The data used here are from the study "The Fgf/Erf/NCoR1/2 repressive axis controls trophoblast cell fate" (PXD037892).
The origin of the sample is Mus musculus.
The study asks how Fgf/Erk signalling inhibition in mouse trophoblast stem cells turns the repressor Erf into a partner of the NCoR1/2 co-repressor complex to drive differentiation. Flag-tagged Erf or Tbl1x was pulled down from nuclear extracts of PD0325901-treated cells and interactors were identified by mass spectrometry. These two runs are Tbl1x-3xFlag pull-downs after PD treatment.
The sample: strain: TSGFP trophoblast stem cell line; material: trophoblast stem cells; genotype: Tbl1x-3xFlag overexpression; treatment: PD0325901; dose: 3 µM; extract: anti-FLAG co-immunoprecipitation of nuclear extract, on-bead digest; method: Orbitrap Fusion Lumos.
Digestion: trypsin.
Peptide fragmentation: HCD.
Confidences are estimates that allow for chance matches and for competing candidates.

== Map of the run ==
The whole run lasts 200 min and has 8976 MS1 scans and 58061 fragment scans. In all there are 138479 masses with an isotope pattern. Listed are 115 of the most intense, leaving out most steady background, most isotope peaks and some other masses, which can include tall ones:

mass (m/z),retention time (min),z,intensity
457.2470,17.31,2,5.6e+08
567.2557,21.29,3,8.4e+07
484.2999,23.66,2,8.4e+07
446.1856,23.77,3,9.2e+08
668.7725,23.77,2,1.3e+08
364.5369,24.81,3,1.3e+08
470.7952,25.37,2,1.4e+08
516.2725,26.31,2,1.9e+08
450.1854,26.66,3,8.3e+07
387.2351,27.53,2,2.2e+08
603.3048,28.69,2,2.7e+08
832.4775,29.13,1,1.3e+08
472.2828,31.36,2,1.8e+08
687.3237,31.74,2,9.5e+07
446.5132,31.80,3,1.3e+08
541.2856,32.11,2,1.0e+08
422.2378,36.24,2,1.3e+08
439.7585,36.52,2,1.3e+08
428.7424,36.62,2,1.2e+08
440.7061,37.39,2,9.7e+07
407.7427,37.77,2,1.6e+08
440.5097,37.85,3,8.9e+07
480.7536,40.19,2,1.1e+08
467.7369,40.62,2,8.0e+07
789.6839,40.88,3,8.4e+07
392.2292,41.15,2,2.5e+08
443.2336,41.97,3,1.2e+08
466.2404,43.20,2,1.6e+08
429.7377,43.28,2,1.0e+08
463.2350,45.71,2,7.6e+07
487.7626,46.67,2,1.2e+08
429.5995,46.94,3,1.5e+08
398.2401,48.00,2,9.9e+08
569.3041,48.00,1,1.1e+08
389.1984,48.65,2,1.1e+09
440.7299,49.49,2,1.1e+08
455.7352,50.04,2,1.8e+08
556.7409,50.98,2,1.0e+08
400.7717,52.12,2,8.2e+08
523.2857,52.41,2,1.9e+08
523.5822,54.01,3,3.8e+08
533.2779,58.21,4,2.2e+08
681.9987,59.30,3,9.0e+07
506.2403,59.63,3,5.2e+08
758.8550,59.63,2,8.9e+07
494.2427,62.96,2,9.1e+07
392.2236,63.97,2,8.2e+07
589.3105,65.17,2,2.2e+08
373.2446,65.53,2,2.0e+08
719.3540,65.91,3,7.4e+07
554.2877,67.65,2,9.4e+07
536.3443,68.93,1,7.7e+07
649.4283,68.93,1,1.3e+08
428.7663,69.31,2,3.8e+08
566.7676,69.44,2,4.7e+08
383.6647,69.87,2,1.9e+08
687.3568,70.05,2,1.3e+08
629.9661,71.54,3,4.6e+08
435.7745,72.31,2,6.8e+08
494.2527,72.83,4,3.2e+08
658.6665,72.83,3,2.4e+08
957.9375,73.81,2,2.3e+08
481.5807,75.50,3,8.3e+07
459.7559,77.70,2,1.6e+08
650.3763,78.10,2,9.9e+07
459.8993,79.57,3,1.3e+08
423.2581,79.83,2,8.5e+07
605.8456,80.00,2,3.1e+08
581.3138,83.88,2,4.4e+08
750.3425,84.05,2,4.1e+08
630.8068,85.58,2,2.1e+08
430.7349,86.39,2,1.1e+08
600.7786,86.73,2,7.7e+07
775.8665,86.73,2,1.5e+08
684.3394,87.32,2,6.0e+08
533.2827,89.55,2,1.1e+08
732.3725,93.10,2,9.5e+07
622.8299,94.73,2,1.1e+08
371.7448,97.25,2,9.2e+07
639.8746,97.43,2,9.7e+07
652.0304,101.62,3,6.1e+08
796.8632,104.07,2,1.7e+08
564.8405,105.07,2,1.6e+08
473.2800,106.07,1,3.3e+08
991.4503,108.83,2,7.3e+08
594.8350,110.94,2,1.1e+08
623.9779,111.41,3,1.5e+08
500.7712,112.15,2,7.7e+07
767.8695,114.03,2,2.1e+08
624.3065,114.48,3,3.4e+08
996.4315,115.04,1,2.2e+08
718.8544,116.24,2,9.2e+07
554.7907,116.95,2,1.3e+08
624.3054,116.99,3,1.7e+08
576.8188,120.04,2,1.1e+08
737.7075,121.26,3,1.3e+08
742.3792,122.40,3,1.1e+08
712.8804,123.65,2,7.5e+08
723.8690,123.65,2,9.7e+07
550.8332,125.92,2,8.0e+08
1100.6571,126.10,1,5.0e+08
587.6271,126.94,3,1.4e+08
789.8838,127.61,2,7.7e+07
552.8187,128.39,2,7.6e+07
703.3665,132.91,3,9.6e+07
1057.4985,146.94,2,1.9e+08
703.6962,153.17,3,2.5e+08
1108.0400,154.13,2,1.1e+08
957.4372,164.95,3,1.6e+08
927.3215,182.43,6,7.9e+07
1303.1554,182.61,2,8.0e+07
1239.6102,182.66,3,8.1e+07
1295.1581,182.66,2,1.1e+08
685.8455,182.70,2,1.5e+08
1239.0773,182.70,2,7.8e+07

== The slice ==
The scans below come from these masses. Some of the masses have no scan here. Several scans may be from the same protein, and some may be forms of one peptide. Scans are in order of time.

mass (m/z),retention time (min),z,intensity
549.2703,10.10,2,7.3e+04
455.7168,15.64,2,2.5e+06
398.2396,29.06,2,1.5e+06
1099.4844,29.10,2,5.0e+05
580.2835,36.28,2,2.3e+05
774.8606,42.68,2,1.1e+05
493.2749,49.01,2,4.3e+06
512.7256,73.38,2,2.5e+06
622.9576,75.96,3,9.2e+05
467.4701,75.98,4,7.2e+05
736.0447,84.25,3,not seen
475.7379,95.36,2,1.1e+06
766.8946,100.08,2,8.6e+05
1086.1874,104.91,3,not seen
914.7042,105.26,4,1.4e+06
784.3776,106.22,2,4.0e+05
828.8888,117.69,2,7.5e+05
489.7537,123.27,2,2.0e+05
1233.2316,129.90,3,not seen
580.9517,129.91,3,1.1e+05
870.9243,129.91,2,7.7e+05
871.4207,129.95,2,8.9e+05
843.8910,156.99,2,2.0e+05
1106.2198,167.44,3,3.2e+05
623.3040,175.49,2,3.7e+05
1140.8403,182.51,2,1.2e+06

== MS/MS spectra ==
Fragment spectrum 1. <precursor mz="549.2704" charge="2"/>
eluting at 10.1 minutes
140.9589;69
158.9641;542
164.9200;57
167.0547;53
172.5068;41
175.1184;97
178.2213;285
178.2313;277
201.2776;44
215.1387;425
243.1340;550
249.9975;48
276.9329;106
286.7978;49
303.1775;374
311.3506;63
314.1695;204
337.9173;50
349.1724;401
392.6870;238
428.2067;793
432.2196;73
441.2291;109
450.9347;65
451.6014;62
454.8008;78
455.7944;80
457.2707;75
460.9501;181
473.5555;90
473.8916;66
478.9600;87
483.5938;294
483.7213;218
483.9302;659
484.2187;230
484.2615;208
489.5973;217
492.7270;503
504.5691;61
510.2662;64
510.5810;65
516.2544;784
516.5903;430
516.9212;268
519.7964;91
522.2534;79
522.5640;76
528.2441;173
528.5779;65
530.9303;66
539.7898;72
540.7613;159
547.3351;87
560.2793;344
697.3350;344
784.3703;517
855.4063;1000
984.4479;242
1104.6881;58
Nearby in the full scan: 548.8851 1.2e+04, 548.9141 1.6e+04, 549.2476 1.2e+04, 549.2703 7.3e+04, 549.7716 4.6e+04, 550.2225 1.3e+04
Call: IEASHQEQR
Chance of being right: 99%
From: Nuclear mitotic apparatus protein 1 (Numa1, E9Q7G0)
Peak labels:
175.1184 → y1+
215.1387 → a2+
243.1340 → b2+
303.1775 → y2+
314.1695 → b3+
349.1724 → y5++
392.6870 → y6++
428.2067 → y7++
432.2196 → y3+
483.7213 → y8-H2O++
484.2187 → y8-NH3++
492.7270 → y8++
540.7613 → parent-NH3++
560.2793 → y4+
697.3350 → y5+
784.3703 → y6+
855.4063 → y7+
984.4479 → y8+

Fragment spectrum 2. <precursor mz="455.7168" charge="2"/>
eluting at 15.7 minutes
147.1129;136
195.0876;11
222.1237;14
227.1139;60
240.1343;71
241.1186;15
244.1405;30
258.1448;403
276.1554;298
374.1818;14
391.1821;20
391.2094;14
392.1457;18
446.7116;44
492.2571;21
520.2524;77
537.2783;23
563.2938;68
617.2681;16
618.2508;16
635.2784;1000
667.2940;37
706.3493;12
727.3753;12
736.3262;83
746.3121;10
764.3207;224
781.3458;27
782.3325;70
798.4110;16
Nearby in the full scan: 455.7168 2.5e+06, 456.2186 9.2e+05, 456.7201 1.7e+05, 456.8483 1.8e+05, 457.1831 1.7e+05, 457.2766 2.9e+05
Call: SRFEDEK
Chance of being right: 99%
From: Nuclear mitotic apparatus protein 1 (Numa1, E9Q7G0)
Peak labels:
147.1129 → y1+
227.1139 → b2-NH3+
244.1405 → b2+
258.1448 → y2-H2O+
276.1554 → y2+
374.1818 → b3-NH3+
391.1821 → y3+
391.2094 → b3+
392.1457 → int FED
446.7116 → parent-H2O++
492.2571 → a4+
520.2524 → b4+
617.2681 → b5-H2O+
618.2508 → b5-NH3+
635.2784 → b5+
667.2940 → y5+
736.3262 → a6+
746.3121 → b6-H2O+
764.3207 → b6+

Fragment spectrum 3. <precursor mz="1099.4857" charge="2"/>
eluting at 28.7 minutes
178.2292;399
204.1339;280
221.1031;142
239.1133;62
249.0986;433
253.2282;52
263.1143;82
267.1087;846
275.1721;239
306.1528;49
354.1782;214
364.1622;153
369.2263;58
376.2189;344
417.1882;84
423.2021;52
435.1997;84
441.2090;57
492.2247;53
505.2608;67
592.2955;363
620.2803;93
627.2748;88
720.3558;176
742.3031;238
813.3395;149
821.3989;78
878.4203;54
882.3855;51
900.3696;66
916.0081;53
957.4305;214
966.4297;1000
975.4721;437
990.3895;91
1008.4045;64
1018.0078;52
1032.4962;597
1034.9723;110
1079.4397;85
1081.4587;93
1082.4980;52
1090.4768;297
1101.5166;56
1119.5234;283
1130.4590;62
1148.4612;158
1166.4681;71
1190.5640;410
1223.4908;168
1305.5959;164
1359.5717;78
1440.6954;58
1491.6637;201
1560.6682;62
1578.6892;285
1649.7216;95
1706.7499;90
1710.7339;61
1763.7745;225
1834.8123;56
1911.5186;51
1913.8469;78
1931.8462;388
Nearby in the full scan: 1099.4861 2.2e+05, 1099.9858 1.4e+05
Call: EHPAGGASGEDASGPGTQSETAGK
Chance of being right: 99%
From: Nuclear mitotic apparatus protein 1 (Numa1, E9Q7G0)
Peak labels:
204.1339 → y2+
239.1133 → a2+
249.0986 → b2-H2O+
267.1087 → b2+
275.1721 → y3+
354.1782 → int PAGGA
364.1622 → b3+
376.2189 → y4+
417.1882 → b4-H2O+
435.1997 → b4+
441.2090 → int PAGGAS
492.2247 → b5+
505.2608 → y5+
592.2955 → y6+
620.2803 → b7+
720.3558 → y7+
821.3989 → y8+
878.4203 → y9+
882.3855 → y20++
957.4305 → y22-H2O++
966.4297 → y22++
975.4721 → y10+
990.3895 → b11-H2O+
1008.4045 → b11+
1032.4962 → y11+
1034.9723 → y23++
1079.4397 → b12+
1090.4768 → parent-H2O++
1101.5166 → y12-H2O+
1119.5234 → y12+
1148.4612 → b13-H2O+
1166.4681 → b13+
1190.5640 → y13+
1223.4908 → b14+
1305.5959 → y14+
1359.5717 → b16-H2O+
1491.6637 → y16+
1560.6682 → y17-H2O+
1578.6892 → y17+
1649.7216 → y18+
1706.7499 → y19+
1763.7745 → y20+
1834.8123 → y21+
1913.8469 → y22-H2O+
1931.8462 → y22+

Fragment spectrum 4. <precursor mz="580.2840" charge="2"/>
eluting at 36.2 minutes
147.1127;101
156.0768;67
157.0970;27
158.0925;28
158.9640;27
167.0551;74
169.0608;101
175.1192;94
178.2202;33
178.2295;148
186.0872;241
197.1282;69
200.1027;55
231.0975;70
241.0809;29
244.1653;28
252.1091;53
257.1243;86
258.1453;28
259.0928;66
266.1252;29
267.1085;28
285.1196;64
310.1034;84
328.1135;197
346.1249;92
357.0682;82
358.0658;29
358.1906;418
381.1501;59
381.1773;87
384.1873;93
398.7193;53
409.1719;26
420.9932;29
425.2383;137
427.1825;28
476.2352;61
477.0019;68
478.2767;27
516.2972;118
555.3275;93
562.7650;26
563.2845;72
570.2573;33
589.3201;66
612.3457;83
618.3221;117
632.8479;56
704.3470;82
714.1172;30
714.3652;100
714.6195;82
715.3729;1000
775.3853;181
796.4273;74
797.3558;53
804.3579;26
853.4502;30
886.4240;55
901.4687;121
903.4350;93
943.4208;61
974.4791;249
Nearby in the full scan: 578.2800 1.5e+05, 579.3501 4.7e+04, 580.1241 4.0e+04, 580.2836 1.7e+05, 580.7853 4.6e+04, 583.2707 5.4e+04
Call: GQAQADLAQ[+0.9840]EK
Chance of being right: 95%
From: Nuclear mitotic apparatus protein 1 (Numa1, E9Q7G0)
Peak labels:
147.1127 → y1+
158.0925 → a2+
169.0608 → b2-NH3+
186.0872 → b2+
257.1243 → b3+
258.1453 → y2-H2O+
476.2352 → y4+
589.3201 → y5+
704.3470 → y6+
775.3853 → y7+
886.4240 → y8-NH3+
903.4350 → y8+
974.4791 → y9+
Probably mixed in: EESVPPSSTAR [z=2] - y1+ 175.1192, b2+ 259.0928, b3+ 346.1249, y6+ 618.3221, y7+ 715.3729, y9+ 901.4687

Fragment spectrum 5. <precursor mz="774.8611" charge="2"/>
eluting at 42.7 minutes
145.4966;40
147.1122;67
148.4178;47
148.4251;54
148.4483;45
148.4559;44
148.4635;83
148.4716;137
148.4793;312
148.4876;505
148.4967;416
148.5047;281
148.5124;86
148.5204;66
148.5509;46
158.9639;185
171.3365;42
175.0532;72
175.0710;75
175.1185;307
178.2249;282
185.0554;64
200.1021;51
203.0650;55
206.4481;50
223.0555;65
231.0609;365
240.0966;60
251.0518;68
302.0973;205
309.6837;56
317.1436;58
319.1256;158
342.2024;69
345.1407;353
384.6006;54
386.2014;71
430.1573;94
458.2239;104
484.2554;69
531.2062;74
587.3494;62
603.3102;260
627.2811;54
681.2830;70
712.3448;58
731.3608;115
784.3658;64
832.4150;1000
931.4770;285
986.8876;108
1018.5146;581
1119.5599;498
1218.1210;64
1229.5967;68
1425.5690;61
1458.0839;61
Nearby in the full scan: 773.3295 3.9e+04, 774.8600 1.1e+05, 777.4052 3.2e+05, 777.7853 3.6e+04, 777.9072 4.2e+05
Call: DN[+0.9840]AQTSVTQAQQEK
Chance of being right: 98%
From: Nuclear mitotic apparatus protein 1 (Numa1, E9Q7G0)
Peak labels:
147.1122 → y1+
200.1021 → int AQ
203.0650 → a2+
231.0609 → b2+
302.0973 → b3+
317.1436 → int QTS
386.2014 → y3-H2O+
430.1573 → b4+
531.2062 → b5+
603.3102 → y5+
731.3608 → y6+
832.4150 → y7+
931.4770 → y8+
1018.5146 → y9+
1119.5599 → y10+
1229.5967 → y11-H2O+

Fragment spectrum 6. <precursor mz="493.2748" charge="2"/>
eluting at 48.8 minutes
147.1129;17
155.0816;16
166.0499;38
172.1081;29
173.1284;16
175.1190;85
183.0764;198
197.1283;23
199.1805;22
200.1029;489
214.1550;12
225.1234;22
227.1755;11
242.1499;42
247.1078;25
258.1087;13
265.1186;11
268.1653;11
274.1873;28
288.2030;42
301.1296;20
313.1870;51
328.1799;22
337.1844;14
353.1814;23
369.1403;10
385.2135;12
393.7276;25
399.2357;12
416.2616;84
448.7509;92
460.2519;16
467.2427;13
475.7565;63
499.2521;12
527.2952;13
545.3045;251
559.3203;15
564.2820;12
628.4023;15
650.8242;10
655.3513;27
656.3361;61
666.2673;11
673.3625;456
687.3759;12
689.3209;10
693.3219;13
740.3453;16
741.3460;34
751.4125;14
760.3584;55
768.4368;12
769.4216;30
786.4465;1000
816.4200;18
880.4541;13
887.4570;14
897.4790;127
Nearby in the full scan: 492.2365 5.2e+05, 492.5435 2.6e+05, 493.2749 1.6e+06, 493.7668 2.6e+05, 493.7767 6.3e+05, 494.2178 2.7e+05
Call: AQLQEQLR
Chance of being right: 99%
From: Nuclear mitotic apparatus protein 1 (Numa1, E9Q7G0)
Peak labels:
172.1081 → a2+
175.1190 → y1+
183.0764 → b2-NH3+
200.1029 → b2+
214.1550 → int QL-CO
242.1499 → int QL
258.1087 → int QE
288.2030 → y2+
313.1870 → b3+
328.1799 → y5-H2O++
337.1844 → y5++
385.2135 → y6-NH3++
393.7276 → y6++
399.2357 → y3-NH3+
416.2616 → y3+
448.7509 → y7-H2O++
499.2521 → int QLQE
527.2952 → y4-H2O+
545.3045 → y4+
655.3513 → y5-H2O+
656.3361 → y5-NH3+
673.3625 → y5+
768.4368 → y6-H2O+
769.4216 → y6-NH3+
786.4465 → y6+
897.4790 → y7-NH3+

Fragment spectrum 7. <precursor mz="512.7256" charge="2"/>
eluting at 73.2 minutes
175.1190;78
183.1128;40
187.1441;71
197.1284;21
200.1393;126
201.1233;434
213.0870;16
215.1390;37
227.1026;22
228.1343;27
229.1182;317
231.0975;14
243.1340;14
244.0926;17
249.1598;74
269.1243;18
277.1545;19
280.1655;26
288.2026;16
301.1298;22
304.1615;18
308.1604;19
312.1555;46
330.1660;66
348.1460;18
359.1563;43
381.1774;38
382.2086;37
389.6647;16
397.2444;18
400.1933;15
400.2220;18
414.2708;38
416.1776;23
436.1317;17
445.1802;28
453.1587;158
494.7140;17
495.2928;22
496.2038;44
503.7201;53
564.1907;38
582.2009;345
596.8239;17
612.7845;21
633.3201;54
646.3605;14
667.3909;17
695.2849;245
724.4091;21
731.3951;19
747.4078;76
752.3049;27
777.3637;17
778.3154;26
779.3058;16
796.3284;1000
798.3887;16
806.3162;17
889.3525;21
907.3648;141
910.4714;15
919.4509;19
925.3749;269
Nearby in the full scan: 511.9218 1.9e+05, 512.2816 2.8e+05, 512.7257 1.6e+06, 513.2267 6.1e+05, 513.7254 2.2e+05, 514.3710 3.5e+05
Call: VETLEC[+45.9877]ER
Chance of being right: 99%
From: Nuclear mitotic apparatus protein 1 (Numa1, E9Q7G0)
Peak labels:
175.1190 → y1+
187.1441 → int TL-CO
197.1284 → int TL-H2O
201.1233 → a2+
213.0870 → int ET-H2O
215.1390 → int TL
229.1182 → b2+
231.0975 → int ET
243.1340 → int LE
304.1615 → y2+
312.1555 → b3-H2O+
330.1660 → b3+
348.1460 → y5++
389.6647 → y6-H2O++
436.1317 → y3-NH3+
453.1587 → y3+
503.7201 → parent-H2O++
564.1907 → y4-H2O+
582.2009 → y4+
695.2849 → y5+
778.3154 → y6-H2O+
779.3058 → y6-NH3+
796.3284 → y6+
907.3648 → y7-H2O+
925.3749 → y7+

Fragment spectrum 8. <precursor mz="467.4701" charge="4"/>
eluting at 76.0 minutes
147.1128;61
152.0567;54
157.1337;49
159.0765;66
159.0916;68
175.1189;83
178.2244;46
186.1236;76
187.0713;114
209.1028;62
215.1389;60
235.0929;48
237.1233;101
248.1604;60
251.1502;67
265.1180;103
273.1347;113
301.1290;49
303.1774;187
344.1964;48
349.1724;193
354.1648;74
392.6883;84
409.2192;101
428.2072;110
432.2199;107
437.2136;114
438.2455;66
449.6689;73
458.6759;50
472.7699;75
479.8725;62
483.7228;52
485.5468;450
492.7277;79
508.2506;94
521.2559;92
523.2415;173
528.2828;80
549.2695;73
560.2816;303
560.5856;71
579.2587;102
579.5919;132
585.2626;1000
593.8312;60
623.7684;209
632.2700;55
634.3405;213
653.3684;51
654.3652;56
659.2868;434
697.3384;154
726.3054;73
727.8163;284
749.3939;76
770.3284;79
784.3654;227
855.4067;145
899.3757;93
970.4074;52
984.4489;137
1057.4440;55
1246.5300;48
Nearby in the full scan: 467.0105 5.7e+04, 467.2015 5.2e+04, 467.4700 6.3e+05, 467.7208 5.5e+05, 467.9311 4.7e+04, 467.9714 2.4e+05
Against scan 1, this peptide measures about 769.33 Da heavier. Recurring here: scan 1's y5+, y5++, y6+, y6++, y7+, y7++, y8+ and y8++.
Call: IGELHAC[+45.9877]IEASHQEQR
Chance of being right: 99%
From: Nuclear mitotic apparatus protein 1 (Numa1, E9Q7G0)
Peak labels:
159.0765 → int AS
175.1189 → y1+
187.0713 → int GE
209.1028 → int HA
251.1502 → int LH
303.1774 → y2+
349.1724 → y5++
392.6883 → y6++
428.2072 → y7++
432.2199 → y3+
437.2136 → int GELH
483.7228 → y8-H2O++
485.5468 → y12+++
492.7277 → y8++
523.2415 → y13+++
549.2695 → y9++
560.2816 → y4+
585.2626 → y15+++
623.7684 → y10++
659.2868 → y11++
697.3384 → y5+
727.8163 → y12++
770.3284 → b7+
784.3654 → y6+
855.4067 → y7+
984.4489 → y8+
1246.5300 → y10+

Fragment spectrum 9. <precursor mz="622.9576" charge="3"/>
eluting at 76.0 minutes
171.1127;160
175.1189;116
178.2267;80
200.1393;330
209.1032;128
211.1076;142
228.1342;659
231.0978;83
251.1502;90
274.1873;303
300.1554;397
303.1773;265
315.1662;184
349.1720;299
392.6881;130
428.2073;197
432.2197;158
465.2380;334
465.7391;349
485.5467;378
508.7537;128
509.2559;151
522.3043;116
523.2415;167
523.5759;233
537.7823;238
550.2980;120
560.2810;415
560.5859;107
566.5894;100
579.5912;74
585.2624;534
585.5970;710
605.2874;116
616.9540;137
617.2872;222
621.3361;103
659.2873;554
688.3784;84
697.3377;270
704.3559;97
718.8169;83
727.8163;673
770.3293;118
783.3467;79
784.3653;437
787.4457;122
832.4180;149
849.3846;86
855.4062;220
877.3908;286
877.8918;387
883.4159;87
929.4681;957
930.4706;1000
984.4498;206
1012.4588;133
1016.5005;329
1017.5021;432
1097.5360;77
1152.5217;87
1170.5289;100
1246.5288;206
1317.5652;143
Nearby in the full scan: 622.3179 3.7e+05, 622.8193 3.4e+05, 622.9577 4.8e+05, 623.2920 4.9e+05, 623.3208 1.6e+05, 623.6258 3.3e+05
Same neutral mass as scan 8, at another charge and at about the same time. Shared peaks include scan 8's y7+, y7++, y8+, y10+, y11++, y12++, y13+++ and y15+++.
Call: IGELHAC[+45.9877]IEASHQEQR
Chance of being right: 99%
From: Nuclear mitotic apparatus protein 1 (Numa1, E9Q7G0)
Peak labels:
171.1127 → b2+
175.1189 → y1+
209.1032 → int HA
251.1502 → int LH
300.1554 → b3+
303.1773 → y2+
349.1720 → y5++
392.6881 → y6++
428.2073 → y7++
432.2197 → y3+
522.3043 → a5+
523.2415 → y13+++
523.5759 → y13+++ iso1
550.2980 → b5+
560.2810 → y4+
585.2624 → y15+++
585.5970 → y15+++ iso1
616.9540 → parent-H2O+++
617.2872 → parent-NH3+++
621.3361 → b6+
659.2873 → y11++
697.3377 → y5+
718.8169 → y12-H2O++
727.8163 → y12++
770.3293 → b7+
784.3653 → y6+
855.4062 → y7+
877.3908 → y15++
877.8918 → y15++ iso1
883.4159 → b8+
984.4498 → y8+
1012.4588 → b9+
1097.5360 → y9+
1152.5217 → b11-H2O+
1170.5289 → b11+
1246.5288 → y10+
1317.5652 → y11+

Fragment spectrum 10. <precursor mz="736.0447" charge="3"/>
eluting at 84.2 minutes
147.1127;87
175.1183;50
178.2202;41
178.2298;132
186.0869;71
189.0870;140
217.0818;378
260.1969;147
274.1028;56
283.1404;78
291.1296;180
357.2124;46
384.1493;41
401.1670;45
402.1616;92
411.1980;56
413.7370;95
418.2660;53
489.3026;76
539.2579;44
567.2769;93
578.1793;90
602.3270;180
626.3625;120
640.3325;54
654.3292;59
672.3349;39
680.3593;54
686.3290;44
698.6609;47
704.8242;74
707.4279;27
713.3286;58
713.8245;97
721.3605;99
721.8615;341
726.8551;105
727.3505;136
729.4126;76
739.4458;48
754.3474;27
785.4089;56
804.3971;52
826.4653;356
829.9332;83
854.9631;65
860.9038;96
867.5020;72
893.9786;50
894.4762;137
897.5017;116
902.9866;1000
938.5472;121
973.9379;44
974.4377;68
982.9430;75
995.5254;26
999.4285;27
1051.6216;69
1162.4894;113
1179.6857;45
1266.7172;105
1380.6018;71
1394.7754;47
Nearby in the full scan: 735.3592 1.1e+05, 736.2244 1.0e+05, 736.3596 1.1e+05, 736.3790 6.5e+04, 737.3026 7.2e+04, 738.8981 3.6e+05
Call: SEGQPGQQQSQLAQLHASLAK
Chance of being right: 98%
From: Nuclear mitotic apparatus protein 1 (Numa1, E9Q7G0)
Peak labels:
147.1127 → y1+
186.0869 → int GQ
189.0870 → a2+
217.0818 → b2+
274.1028 → b3+
283.1404 → int GQP
384.1493 → b4-H2O+
402.1616 → b4+
411.1980 → int QPGQ
418.2660 → y4+
489.3026 → y5+
539.2579 → int PGQQQ
626.3625 → y6+
739.4458 → y7+
867.5020 → y8+
893.9786 → y17-H2O++
894.4762 → y17-NH3++
902.9866 → y17++
938.5472 → y9+
995.5254 → y19++
1051.6216 → y10+
1179.6857 → y11+
1266.7172 → y12+
1394.7754 → y13+

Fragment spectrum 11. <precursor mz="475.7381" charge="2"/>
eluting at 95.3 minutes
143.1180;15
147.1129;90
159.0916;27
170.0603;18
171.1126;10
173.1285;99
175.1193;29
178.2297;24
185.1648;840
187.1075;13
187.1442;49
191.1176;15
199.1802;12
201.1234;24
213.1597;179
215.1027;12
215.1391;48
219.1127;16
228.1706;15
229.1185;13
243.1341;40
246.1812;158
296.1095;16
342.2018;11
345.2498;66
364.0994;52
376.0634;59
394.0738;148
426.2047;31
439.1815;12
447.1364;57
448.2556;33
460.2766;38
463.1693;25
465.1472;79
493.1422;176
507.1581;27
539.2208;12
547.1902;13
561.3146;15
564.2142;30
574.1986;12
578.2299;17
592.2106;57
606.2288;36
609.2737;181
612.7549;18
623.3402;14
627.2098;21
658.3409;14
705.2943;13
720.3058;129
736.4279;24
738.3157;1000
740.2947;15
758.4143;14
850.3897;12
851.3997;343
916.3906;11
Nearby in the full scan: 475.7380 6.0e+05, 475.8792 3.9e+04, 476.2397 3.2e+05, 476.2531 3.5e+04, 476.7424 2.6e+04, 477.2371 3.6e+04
Call: VIEC[+45.9877]DVVK
Chance of being right: 99%
From: RNA-binding protein 14 (Rbm14, Q8C2Q3)
Peak labels:
147.1129 → y1+
185.1648 → a2+
187.1075 → int DV-CO
213.1597 → b2+
215.1027 → int DV
215.1391 → int IE-CO
228.1706 → y2-H2O+
243.1341 → int IE
246.1812 → y2+
342.2018 → b3+
345.2498 → y3+
364.0994 → int C[+45.9877]DV
376.0634 → int EC[+45.9877]D-H2O
394.0738 → int EC[+45.9877]D
426.2047 → y7++
460.2766 → y4+
463.1693 → int C[+45.9877]DVV
493.1422 → int EC[+45.9877]DV
507.1581 → int IEC[+45.9877]D
578.2299 → a5+
606.2288 → b5+
609.2737 → y5+
705.2943 → b6+
720.3058 → y6-H2O+
738.3157 → y6+
851.3997 → y7+

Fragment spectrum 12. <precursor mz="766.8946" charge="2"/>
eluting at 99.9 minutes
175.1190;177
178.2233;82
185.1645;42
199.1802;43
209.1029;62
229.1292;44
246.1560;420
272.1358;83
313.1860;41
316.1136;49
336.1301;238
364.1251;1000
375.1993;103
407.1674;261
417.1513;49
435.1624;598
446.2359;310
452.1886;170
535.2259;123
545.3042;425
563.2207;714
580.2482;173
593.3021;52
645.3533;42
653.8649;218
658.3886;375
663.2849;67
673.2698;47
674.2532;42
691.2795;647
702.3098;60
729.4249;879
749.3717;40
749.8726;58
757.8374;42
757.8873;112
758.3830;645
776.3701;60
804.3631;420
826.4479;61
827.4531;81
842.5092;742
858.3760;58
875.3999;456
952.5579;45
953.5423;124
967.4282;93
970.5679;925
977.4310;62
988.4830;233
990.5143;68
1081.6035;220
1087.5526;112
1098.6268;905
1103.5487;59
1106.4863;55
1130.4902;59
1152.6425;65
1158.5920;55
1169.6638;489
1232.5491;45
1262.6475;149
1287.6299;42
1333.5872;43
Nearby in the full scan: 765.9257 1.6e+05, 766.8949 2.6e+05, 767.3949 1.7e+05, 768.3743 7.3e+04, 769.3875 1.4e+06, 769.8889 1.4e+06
Call: [-17.0265]-QDHAQQLAIVAEAR
Chance of being right: 99%
From: Nuclear mitotic apparatus protein 1 (Numa1, E9Q7G0)
Peak labels:
175.1190 → y1+
209.1029 → int HA
229.1292 → y2-NH3+
246.1560 → y2+
313.1860 → int QLA
336.1301 → a3+
364.1251 → b3+
375.1993 → y3+
407.1674 → a4+
417.1513 → b4-H2O+
435.1624 → b4+
446.2359 → y4+
452.1886 → int DHAQ
535.2259 → a5+
545.3042 → y5+
563.2207 → b5+
645.3533 → y12-NH3++
653.8649 → y12++
658.3886 → y6+
663.2849 → a6+
673.2698 → b6-H2O+
674.2532 → b6-NH3+
691.2795 → b6+
729.4249 → y7+
757.8873 → parent-H2O++
758.3830 → parent-NH3++
776.3701 → a7+
804.3631 → b7+
842.5092 → y8+
858.3760 → b8-NH3+
875.3999 → b8+
952.5579 → y9-H2O+
953.5423 → y9-NH3+
970.5679 → y9+
988.4830 → b9+
1081.6035 → y10-NH3+
1087.5526 → b10+
1098.6268 → y10+
1152.6425 → y11-NH3+
1158.5920 → b11+
1169.6638 → y11+
1287.6299 → b12+

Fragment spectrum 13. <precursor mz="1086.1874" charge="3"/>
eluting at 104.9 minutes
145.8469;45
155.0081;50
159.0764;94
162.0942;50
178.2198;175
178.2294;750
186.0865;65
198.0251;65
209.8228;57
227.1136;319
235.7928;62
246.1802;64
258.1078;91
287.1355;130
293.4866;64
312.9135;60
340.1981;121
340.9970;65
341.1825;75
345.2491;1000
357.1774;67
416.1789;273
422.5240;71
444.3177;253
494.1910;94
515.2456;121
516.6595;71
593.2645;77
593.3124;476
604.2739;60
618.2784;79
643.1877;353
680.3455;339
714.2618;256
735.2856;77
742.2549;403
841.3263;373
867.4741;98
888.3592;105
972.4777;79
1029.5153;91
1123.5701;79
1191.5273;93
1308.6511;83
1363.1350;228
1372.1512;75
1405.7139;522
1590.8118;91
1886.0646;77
Call: TGQEVQEEAVEIHSEGQPGQQQSQLAQLHA
Chance of being right: 90%
From: Nuclear mitotic apparatus protein 1 (Numa1, E9Q7G0)
Peak labels:
159.0764 → b2+
227.1136 → y2+
287.1355 → b3+
340.1981 → y3+
357.1774 → int QEV
416.1789 → b4+
515.2456 → b5+
867.4741 → y8+
972.4777 → y18++
1123.5701 → y10+
1308.6511 → y12+
1363.1350 → y25-NH3++
1405.7139 → y13+
1590.8118 → y15+

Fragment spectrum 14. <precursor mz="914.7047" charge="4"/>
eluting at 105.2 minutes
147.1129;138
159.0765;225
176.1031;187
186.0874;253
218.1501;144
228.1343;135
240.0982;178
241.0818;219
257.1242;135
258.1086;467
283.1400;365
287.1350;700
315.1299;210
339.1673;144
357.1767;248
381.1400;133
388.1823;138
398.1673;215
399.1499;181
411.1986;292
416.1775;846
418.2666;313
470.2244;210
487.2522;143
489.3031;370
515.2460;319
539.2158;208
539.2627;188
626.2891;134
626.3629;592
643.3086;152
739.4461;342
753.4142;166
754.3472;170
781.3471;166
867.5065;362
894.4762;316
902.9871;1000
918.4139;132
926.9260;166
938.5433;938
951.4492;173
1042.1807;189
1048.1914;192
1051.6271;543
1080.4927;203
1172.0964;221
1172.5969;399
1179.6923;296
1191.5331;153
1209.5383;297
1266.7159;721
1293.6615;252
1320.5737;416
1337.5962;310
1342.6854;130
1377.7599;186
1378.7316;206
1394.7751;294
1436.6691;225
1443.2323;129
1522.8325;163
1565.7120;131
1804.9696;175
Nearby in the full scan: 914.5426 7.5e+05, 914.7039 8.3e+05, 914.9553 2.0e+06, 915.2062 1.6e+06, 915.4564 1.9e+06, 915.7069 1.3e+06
Relative to scan 13, the neutral mass is about 399.25 Da heavier. Shared peaks include scan 13's b2+, b3+, b4+ and b5+. Moved by the same mass: scan 13's y2+ to 626.3629 (y6+ here), y3+ to 739.4461 (y7+ here), y8+ to 1266.7159 (y12+ here), y10+ to 1522.8325 (y14+ here), y13+ to 1804.9696 (y17+ here).
Call: TGQEVQEEAVEIHSEGQPGQQQSQLAQLHASLAK
Chance of being right: 99%
From: Nuclear mitotic apparatus protein 1 (Numa1, E9Q7G0)
Peak labels:
147.1129 → y1+
159.0765 → b2+
186.0874 → int GQ
218.1501 → y2+
228.1343 → int VQ
240.0982 → int QE-H2O
257.1242 → int QQ
258.1086 → int QE
283.1400 → int GQP
287.1350 → b3+
315.1299 → int GQE
339.1673 → int QEV-H2O
357.1767 → int QEV
388.1823 → a4+
398.1673 → b4-H2O+
399.1499 → b4-NH3+
411.1986 → int QPGQ
416.1775 → b4+
418.2666 → y4+
487.2522 → a5+
489.3031 → y5+
515.2460 → b5+
626.2891 → int PGQQQS
626.3629 → y6+
643.3086 → b6+
739.4461 → y7+
753.4142 → y14-NH3++
867.5065 → y8+
894.4762 → y17-NH3++
902.9871 → y17++
938.5433 → y9+
1051.6271 → y10+
1172.0964 → y22++
1172.5969 → y22++ iso1
1179.6923 → y11+
1266.7159 → y12+
1342.6854 → y25++
1377.7599 → y13-NH3+
1394.7751 → y13+
1522.8325 → y14+
1804.9696 → y17+

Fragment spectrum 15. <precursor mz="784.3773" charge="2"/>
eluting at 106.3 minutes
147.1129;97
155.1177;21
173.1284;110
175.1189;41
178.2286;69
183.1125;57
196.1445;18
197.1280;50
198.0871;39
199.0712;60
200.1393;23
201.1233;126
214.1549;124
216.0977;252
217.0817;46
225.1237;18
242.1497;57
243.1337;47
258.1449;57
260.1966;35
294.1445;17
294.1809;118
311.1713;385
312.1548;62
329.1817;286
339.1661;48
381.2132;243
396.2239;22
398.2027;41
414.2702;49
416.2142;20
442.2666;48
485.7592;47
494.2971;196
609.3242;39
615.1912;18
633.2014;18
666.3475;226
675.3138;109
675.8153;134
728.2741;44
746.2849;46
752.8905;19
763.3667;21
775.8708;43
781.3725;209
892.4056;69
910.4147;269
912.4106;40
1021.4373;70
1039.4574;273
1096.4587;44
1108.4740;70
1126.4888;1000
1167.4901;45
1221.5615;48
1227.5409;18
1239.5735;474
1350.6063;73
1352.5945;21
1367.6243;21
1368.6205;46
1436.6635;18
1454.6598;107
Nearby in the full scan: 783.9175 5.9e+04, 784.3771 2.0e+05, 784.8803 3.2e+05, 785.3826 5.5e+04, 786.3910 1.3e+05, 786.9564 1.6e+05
Call: ISQLSEEN[+0.9840]GDLSFK
Chance of being right: 99%
From: Nuclear mitotic apparatus protein 1 (Numa1, E9Q7G0)
Peak labels:
147.1129 → y1+
173.1284 → a2+
183.1125 → b2-H2O+
198.0871 → int SQ-H2O
199.0712 → int SE-H2O
201.1233 → b2+
214.1549 → int QL-CO
216.0977 → int SQ
217.0817 → int SE
242.1497 → int QL
294.1809 → y2+
311.1713 → b3-H2O+
312.1548 → b3-NH3+
329.1817 → b3+
381.2132 → y3+
414.2702 → a4+
416.2142 → int SQLS
442.2666 → b4+
494.2971 → y4+
609.3242 → y5+
666.3475 → y6+
675.3138 → y12-H2O++
675.8153 → y12-H2O++ iso1
763.3667 → y7-H2O+
775.8708 → parent-NH3++
781.3725 → y7+
892.4056 → y8-H2O+
910.4147 → y8+
1021.4373 → y9-H2O+
1039.4574 → y9+
1108.4740 → y10-H2O+
1126.4888 → y10+
1221.5615 → y11-H2O+
1239.5735 → y11+
1350.6063 → y12-NH3+
1367.6243 → y12+
1436.6635 → y13-H2O+
1454.6598 → y13+

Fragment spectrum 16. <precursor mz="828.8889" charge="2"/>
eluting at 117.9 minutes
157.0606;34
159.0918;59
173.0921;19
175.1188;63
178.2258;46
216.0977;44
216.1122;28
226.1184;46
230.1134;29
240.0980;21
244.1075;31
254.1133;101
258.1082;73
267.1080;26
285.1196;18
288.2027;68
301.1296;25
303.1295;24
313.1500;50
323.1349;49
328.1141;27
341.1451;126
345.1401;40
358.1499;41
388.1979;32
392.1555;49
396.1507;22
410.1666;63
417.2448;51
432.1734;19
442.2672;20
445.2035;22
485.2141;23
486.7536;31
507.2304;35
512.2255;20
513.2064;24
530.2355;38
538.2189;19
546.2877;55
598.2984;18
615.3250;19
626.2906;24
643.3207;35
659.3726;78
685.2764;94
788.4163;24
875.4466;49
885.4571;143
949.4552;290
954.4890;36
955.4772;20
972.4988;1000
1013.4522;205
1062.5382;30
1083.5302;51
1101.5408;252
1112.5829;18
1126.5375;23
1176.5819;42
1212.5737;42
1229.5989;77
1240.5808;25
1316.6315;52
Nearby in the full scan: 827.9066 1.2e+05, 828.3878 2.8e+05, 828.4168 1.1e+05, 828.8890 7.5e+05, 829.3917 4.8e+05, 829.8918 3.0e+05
Call: [-17.0265]-QAASSQEPSELEELR
Chance of being right: 99%
From: Nuclear mitotic apparatus protein 1 (Numa1, E9Q7G0)
Peak labels:
175.1188 → y1+
216.0977 → int SQ
226.1184 → a3+
230.1134 → int AAS
240.0980 → int QE-H2O
254.1133 → b3+
258.1082 → int QE
285.1196 → int SSQ-H2O
288.2027 → y2+
303.1295 → int SSQ
313.1500 → a4+
323.1349 → b4-H2O+
341.1451 → b4+
345.1401 → int SQE
410.1666 → b5-H2O+
417.2448 → y3+
432.1734 → int SSQE
486.7536 → y8++
546.2877 → y4+
659.3726 → y5+
685.2764 → b7+
788.4163 → y6+
875.4466 → y7+
954.4890 → y8-H2O+
955.4772 → y8-NH3+
972.4988 → y8+
1083.5302 → y9-H2O+
1101.5408 → y9+
1212.5737 → y10-NH3+
1229.5989 → y10+
1316.6315 → y11+

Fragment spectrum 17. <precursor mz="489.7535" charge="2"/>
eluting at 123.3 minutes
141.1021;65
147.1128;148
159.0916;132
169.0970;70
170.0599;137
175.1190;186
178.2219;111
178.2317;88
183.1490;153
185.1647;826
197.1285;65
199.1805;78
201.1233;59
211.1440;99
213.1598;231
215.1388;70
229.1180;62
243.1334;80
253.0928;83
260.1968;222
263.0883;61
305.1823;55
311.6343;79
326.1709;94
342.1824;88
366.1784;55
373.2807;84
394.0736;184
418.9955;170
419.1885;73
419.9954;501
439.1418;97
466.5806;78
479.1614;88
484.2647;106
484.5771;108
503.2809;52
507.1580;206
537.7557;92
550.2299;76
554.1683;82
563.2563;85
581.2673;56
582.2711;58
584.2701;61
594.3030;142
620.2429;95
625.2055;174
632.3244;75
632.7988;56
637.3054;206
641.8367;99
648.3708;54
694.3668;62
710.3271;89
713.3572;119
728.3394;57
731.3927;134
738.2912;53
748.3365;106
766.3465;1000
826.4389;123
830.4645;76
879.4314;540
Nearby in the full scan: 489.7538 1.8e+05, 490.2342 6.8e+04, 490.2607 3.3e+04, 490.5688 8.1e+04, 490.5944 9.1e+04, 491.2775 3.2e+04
Call: VLEC[+45.9877]DIIK
Chance of being right: 99%
From: a variant or close relative of RNA-binding protein 14 (Rbm14, Q8C2Q3)
Peak labels:
147.1128 → y1+
185.1647 → a2+
213.1598 → b2+
260.1968 → y2+
373.2807 → y3+
394.0736 → int EC[+45.9877]D
507.1580 → int LEC[+45.9877]D
637.3054 → y5+
748.3365 → y6-H2O+
766.3465 → y6+
879.4314 → y7+

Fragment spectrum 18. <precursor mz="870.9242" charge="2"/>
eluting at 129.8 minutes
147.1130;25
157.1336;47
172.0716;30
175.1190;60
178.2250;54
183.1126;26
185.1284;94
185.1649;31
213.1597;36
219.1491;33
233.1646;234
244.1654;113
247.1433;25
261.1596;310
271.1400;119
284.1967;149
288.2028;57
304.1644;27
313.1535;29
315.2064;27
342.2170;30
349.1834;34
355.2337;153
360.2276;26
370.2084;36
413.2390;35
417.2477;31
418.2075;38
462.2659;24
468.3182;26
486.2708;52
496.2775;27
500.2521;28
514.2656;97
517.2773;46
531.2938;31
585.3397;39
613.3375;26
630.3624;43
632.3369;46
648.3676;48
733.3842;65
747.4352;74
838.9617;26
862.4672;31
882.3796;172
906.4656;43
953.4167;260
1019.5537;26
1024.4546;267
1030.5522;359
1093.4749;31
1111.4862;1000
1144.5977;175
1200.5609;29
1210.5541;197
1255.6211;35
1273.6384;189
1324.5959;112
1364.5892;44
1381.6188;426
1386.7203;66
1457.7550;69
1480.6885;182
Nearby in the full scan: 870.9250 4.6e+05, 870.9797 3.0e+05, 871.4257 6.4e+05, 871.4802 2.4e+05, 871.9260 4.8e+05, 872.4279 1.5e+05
Call: IFVGNVSAAC[+45.9877]TSQELR
Chance of being right: 99%
From: RNA-binding protein 14 (Rbm14, Q8C2Q3)
Peak labels:
172.0716 → int GN
175.1190 → y1+
219.1491 → int FV-CO
233.1646 → a2+
247.1433 → int FV
261.1596 → b2+
271.1400 → int VGN
288.2028 → y2+
304.1644 → int FVG
342.2170 → b3-H2O+
360.2276 → b3+
370.2084 → int VGNV
417.2477 → b4+
418.2075 → int FVGN
514.2656 → b5-NH3+
531.2938 → b5+
613.3375 → b6-NH3+
630.3624 → b6+
632.3369 → y5+
733.3842 → y6+
882.3796 → y7+
953.4167 → y8+
1024.4546 → y9+
1093.4749 → y10-H2O+
1111.4862 → y10+
1210.5541 → y11+
1324.5959 → b13+
1364.5892 → y13-NH3+
1381.6188 → y13+
1480.6885 → y14+
Probably mixed in: AIVAIENPADVSVISSR [z=2] - b2+ 185.1284, b3+ 284.1967, y3+ 349.1834, b4+ 355.2337, y4+ 462.2659, b5+ 468.3182, y6+ 648.3676, y7+ 747.4352, y8+ 862.4672, y10+ 1030.5522, y11+ 1144.5977, y12+ 1273.6384, y13+ 1386.7203, y14+ 1457.7550

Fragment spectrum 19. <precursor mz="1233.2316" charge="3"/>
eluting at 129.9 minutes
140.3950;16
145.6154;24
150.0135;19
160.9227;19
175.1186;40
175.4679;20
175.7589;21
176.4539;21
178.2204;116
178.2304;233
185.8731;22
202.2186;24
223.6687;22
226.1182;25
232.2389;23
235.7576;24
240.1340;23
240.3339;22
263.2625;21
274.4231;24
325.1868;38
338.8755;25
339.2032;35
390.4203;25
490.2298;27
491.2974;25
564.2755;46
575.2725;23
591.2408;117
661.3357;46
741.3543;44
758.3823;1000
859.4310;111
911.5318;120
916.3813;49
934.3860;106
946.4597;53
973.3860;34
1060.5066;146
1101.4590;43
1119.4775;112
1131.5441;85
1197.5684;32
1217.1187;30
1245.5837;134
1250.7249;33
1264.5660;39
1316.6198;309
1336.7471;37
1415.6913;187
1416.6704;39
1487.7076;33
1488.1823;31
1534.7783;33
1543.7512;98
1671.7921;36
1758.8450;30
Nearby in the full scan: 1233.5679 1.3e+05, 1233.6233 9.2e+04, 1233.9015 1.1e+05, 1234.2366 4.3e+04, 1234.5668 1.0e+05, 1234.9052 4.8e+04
Call: GQPGSAYDGTGQPSAAYLSMSQGAVANANSTPPPYER
Chance of being right: 90%
From: RNA-binding protein 14 (Rbm14, Q8C2Q3)
Peak labels:
175.1186 → y1+
226.1182 → int QP
490.2298 → int PSAAY
564.2755 → y4+
591.2408 → int PGSAYD
661.3357 → y5+
741.3543 → y6-NH3+
758.3823 → y6+
859.4310 → y7+
916.3813 → b10-H2O+
934.3860 → b10+
946.4597 → y8+
1060.5066 → y9+
1101.4590 → b12-H2O+
1119.4775 → b12+
1131.5441 → y10+
1245.5837 → y11+
1316.6198 → y12+
1415.6913 → y13+
1543.7512 → y15+
1671.7921 → y16+
1758.8450 → y17+

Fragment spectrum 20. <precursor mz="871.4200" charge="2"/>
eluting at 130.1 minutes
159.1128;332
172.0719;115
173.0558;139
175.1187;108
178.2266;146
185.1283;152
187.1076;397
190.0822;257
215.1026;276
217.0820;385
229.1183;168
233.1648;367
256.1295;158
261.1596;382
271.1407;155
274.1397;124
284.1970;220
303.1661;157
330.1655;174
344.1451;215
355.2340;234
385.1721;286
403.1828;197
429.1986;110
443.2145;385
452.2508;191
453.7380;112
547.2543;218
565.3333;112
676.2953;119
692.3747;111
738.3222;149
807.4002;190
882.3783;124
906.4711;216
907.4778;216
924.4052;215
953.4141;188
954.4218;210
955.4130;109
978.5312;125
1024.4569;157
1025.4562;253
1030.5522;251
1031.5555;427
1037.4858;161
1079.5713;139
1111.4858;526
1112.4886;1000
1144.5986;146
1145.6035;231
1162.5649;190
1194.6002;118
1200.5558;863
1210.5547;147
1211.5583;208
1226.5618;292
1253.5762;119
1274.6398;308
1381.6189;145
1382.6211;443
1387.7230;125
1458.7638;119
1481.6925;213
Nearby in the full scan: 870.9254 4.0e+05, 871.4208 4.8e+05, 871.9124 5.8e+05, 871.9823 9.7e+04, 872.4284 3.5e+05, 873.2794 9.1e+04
Compared with scan 18, this peptide measures about 0.99 Da heavier. Recurring here: scan 18's b2+, y1+, y7+, y8+, y9+, y10+ and y11+. Moved by the same mass: that scan's y13+ to 1382.6211.
Call: IFVGN[+0.9840]VSAAC[+45.9877]TSQELR
Chance of being right: 70%
Not ruled out: IFVGNVSAAC[+45.9877]TSQELR with an M+1 precursor [15%]
From: RNA-binding protein 14 (Rbm14, Q8C2Q3)
Peak labels (first sequence):
175.1187 → y1+
233.1648 → a2+
261.1596 → b2+
882.3783 → y7+
953.4141 → y8+
954.4218 → y8+ iso1
1024.4569 → y9+
1111.4858 → y10+
1210.5547 → y11+
1211.5583 → y11+ iso1
1382.6211 → y13+

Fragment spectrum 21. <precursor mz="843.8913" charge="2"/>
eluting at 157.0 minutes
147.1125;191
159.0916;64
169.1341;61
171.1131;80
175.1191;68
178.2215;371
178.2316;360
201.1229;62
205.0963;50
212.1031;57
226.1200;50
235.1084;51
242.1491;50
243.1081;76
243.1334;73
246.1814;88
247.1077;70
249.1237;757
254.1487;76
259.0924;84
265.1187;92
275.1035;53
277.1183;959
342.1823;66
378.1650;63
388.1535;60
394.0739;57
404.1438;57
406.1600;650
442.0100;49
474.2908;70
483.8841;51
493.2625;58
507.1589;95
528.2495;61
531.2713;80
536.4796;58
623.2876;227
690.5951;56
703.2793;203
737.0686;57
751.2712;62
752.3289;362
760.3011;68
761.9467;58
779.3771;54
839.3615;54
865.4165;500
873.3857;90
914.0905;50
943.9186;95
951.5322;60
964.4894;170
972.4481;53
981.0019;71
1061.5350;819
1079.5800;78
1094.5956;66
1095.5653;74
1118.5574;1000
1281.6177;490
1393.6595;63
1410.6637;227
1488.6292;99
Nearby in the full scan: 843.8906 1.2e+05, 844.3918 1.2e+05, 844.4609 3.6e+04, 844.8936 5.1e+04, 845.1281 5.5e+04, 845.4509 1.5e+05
Call: FEEYGPVIEC[+45.9877]DIVK
Chance of being right: 99%
From: a variant or close relative of RNA-binding protein 14 (Rbm14, Q8C2Q3)
Peak labels:
147.1125 → y1+
243.1334 → int IE
246.1814 → y2+
249.1237 → a2+
254.1487 → int GPV
259.0924 → int EE
277.1183 → b2+
378.1650 → a3+
388.1535 → b3-H2O+
394.0739 → int EC[+45.9877]D
406.1600 → b3+
474.2908 → y4+
507.1589 → int IEC[+45.9877]D
531.2713 → y9++
623.2876 → y5+
703.2793 → int PVIEC[+45.9877]D
752.3289 → y6+
865.4165 → y7+
964.4894 → y8+
1061.5350 → y9+
1118.5574 → y10+
1281.6177 → y11+
1410.6637 → y12+

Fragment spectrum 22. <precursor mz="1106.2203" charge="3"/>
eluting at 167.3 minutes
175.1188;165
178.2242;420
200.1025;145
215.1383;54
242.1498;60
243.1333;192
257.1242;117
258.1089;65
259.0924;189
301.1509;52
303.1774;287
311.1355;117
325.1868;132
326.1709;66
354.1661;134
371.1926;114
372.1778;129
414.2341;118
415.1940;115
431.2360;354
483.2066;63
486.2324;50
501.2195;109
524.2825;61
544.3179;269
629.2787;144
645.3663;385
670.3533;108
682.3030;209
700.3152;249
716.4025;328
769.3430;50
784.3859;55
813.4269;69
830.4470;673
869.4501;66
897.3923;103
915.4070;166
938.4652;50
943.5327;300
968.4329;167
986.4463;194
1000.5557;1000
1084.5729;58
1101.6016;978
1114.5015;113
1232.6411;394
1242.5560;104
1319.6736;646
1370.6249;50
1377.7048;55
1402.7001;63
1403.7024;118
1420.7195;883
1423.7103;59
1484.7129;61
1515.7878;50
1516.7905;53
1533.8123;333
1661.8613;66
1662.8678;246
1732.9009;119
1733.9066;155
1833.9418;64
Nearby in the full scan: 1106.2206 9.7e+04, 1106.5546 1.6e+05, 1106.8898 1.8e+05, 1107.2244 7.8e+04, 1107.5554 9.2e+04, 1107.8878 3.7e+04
Call: EELEQASQAQGAQLTAQLTSMTGLNATLQQR
Chance of being right: 99%
From: Nuclear mitotic apparatus protein 1 (Numa1, E9Q7G0)
Peak labels:
175.1188 → y1+
200.1025 → int QA
215.1383 → int LT
242.1498 → int QL
243.1333 → int EL
257.1242 → int QQ
258.1089 → int EQ
259.0924 → b2+
301.1509 → int TAQ
303.1774 → y2+
354.1661 → b3-H2O+
371.1926 → int LEQ
372.1778 → b3+
414.2341 → int AQLT
415.1940 → int QASQ
431.2360 → y3+
483.2066 → b4-H2O+
501.2195 → b4+
544.3179 → y4+
629.2787 → b5+
645.3663 → y5+
682.3030 → b6-H2O+
700.3152 → b6+
716.4025 → y6+
769.3430 → b7-H2O+
813.4269 → y7-NH3+
830.4470 → y7+
897.3923 → b8-H2O+
915.4070 → b8+
943.5327 → y8+
968.4329 → b9-H2O+
986.4463 → b9+
1000.5557 → y9+
1084.5729 → y10-NH3+
1101.6016 → y10+
1114.5015 → b10+
1232.6411 → y11+
1242.5560 → b12+
1319.6736 → y12+
1370.6249 → b13+
1402.7001 → y13-H2O+
1403.7024 → y13-NH3+
1420.7195 → y13+
1515.7878 → y14-H2O+
1516.7905 → y14-NH3+
1533.8123 → y14+
1661.8613 → y15+
1732.9009 → y16+
1733.9066 → y16+ iso1
1833.9418 → y17+

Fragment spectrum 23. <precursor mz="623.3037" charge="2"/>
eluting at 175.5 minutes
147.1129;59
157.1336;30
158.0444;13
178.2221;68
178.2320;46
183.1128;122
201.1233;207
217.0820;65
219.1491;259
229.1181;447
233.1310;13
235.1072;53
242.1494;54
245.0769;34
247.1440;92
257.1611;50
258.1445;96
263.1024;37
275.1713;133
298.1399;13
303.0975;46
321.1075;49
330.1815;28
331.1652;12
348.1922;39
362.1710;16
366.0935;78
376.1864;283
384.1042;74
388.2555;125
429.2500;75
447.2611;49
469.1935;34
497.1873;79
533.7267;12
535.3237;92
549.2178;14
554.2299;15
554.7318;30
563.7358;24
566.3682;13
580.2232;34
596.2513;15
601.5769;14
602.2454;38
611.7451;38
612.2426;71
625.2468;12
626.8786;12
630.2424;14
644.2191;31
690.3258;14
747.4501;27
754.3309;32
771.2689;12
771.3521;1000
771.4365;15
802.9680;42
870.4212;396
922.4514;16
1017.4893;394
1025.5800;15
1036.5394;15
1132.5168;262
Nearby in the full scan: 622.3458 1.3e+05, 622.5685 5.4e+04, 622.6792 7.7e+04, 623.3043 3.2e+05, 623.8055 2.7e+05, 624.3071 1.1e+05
Call: LDFVC[+45.9877]SFLQK
Chance of being right: 99%
From: Nuclear mitotic apparatus protein 1 (Numa1, E9Q7G0)
Peak labels:
147.1129 → y1+
201.1233 → a2+
219.1491 → int FV-CO
229.1181 → b2+
235.1072 → int SF
242.1494 → int LQ
247.1440 → int FV
257.1611 → y2-H2O+
258.1445 → y2-NH3+
263.1024 → int DF
275.1713 → y2+
348.1922 → a3+
362.1710 → int DFV
366.0935 → int C[+45.9877]SF-H2O
376.1864 → b3+
384.1042 → int C[+45.9877]SF
388.2555 → y3+
497.1873 → int C[+45.9877]SFL
535.3237 → y4+
754.3309 → y6-NH3+
771.3521 → y6+
870.4212 → y7+
1017.4893 → y8+
1132.5168 → y9+

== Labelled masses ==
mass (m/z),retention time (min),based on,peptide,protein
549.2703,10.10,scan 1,IEASHQEQR,Numa1
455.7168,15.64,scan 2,SRFEDEK,Numa1
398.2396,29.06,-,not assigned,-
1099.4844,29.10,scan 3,EHPAGGASGEDASGPGTQSETAGK,Numa1
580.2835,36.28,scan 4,GQAQADLAQ[+0.9840]EK,Numa1
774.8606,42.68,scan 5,DN[+0.9840]AQTSVTQAQQEK,Numa1
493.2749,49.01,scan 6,AQLQEQLR,Numa1
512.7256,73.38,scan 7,VETLEC[+45.9877]ER,Numa1
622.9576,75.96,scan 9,IGELHAC[+45.9877]IEASHQEQR,Numa1
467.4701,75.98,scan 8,IGELHAC[+45.9877]IEASHQEQR,Numa1
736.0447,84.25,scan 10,SEGQPGQQQSQLAQLHASLAK,Numa1
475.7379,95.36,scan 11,VIEC[+45.9877]DVVK,Rbm14
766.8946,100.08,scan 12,[-17.0265]-QDHAQQLAIVAEAR,Numa1
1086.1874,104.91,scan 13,TGQEVQEEAVEIHSEGQPGQQQSQLAQLHA,Numa1
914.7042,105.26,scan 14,TGQEVQEEAVEIHSEGQPGQQQSQLAQLHASLAK,Numa1
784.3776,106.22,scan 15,ISQLSEEN[+0.9840]GDLSFK,Numa1
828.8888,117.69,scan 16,[-17.0265]-QAASSQEPSELEELR,Numa1
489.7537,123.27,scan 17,VLEC[+45.9877]DIIK,a variant or close relative of Rbm14
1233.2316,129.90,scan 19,GQPGSAYDGTGQPSAAYLSMSQGAVANANSTPPPYER,Rbm14
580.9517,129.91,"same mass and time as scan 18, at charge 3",IFVGNVSAAC[+45.9877]TSQELR,Rbm14
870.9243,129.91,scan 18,IFVGNVSAAC[+45.9877]TSQELR,Rbm14
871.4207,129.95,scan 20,IFVGN[+0.9840]VSAAC[+45.9877]TSQELR (uncertain),Rbm14
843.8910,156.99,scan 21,FEEYGPVIEC[+45.9877]DIVK,a variant or close relative of Rbm14
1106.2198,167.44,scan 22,EELEQASQAQGAQLTAQLTSMTGLNATLQQR,Numa1
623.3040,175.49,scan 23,LDFVC[+45.9877]SFLQK,Numa1
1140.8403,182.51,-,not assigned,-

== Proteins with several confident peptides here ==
- Scans 1, 2, 3, 4, 5, 6, 7, 8, 9, 10, 12, 13, 14, 15, 16, 22 and 23: 16 peptides of Nuclear mitotic apparatus protein 1 (Numa1, E9Q7G0). These scans cover residues 61-70, 266-280, 311-324, 434-441, 453-459, 481-511, 573-586, 626-639, 646-661, 692-699, 837-870, 1001-1011 and 1087-1110 of its 2094 residues.
- Scans 11, 17, 18, 19, 20 and 21: 5 peptides of RNA-binding protein 14 (Rbm14, Q8C2Q3) or of its close relatives.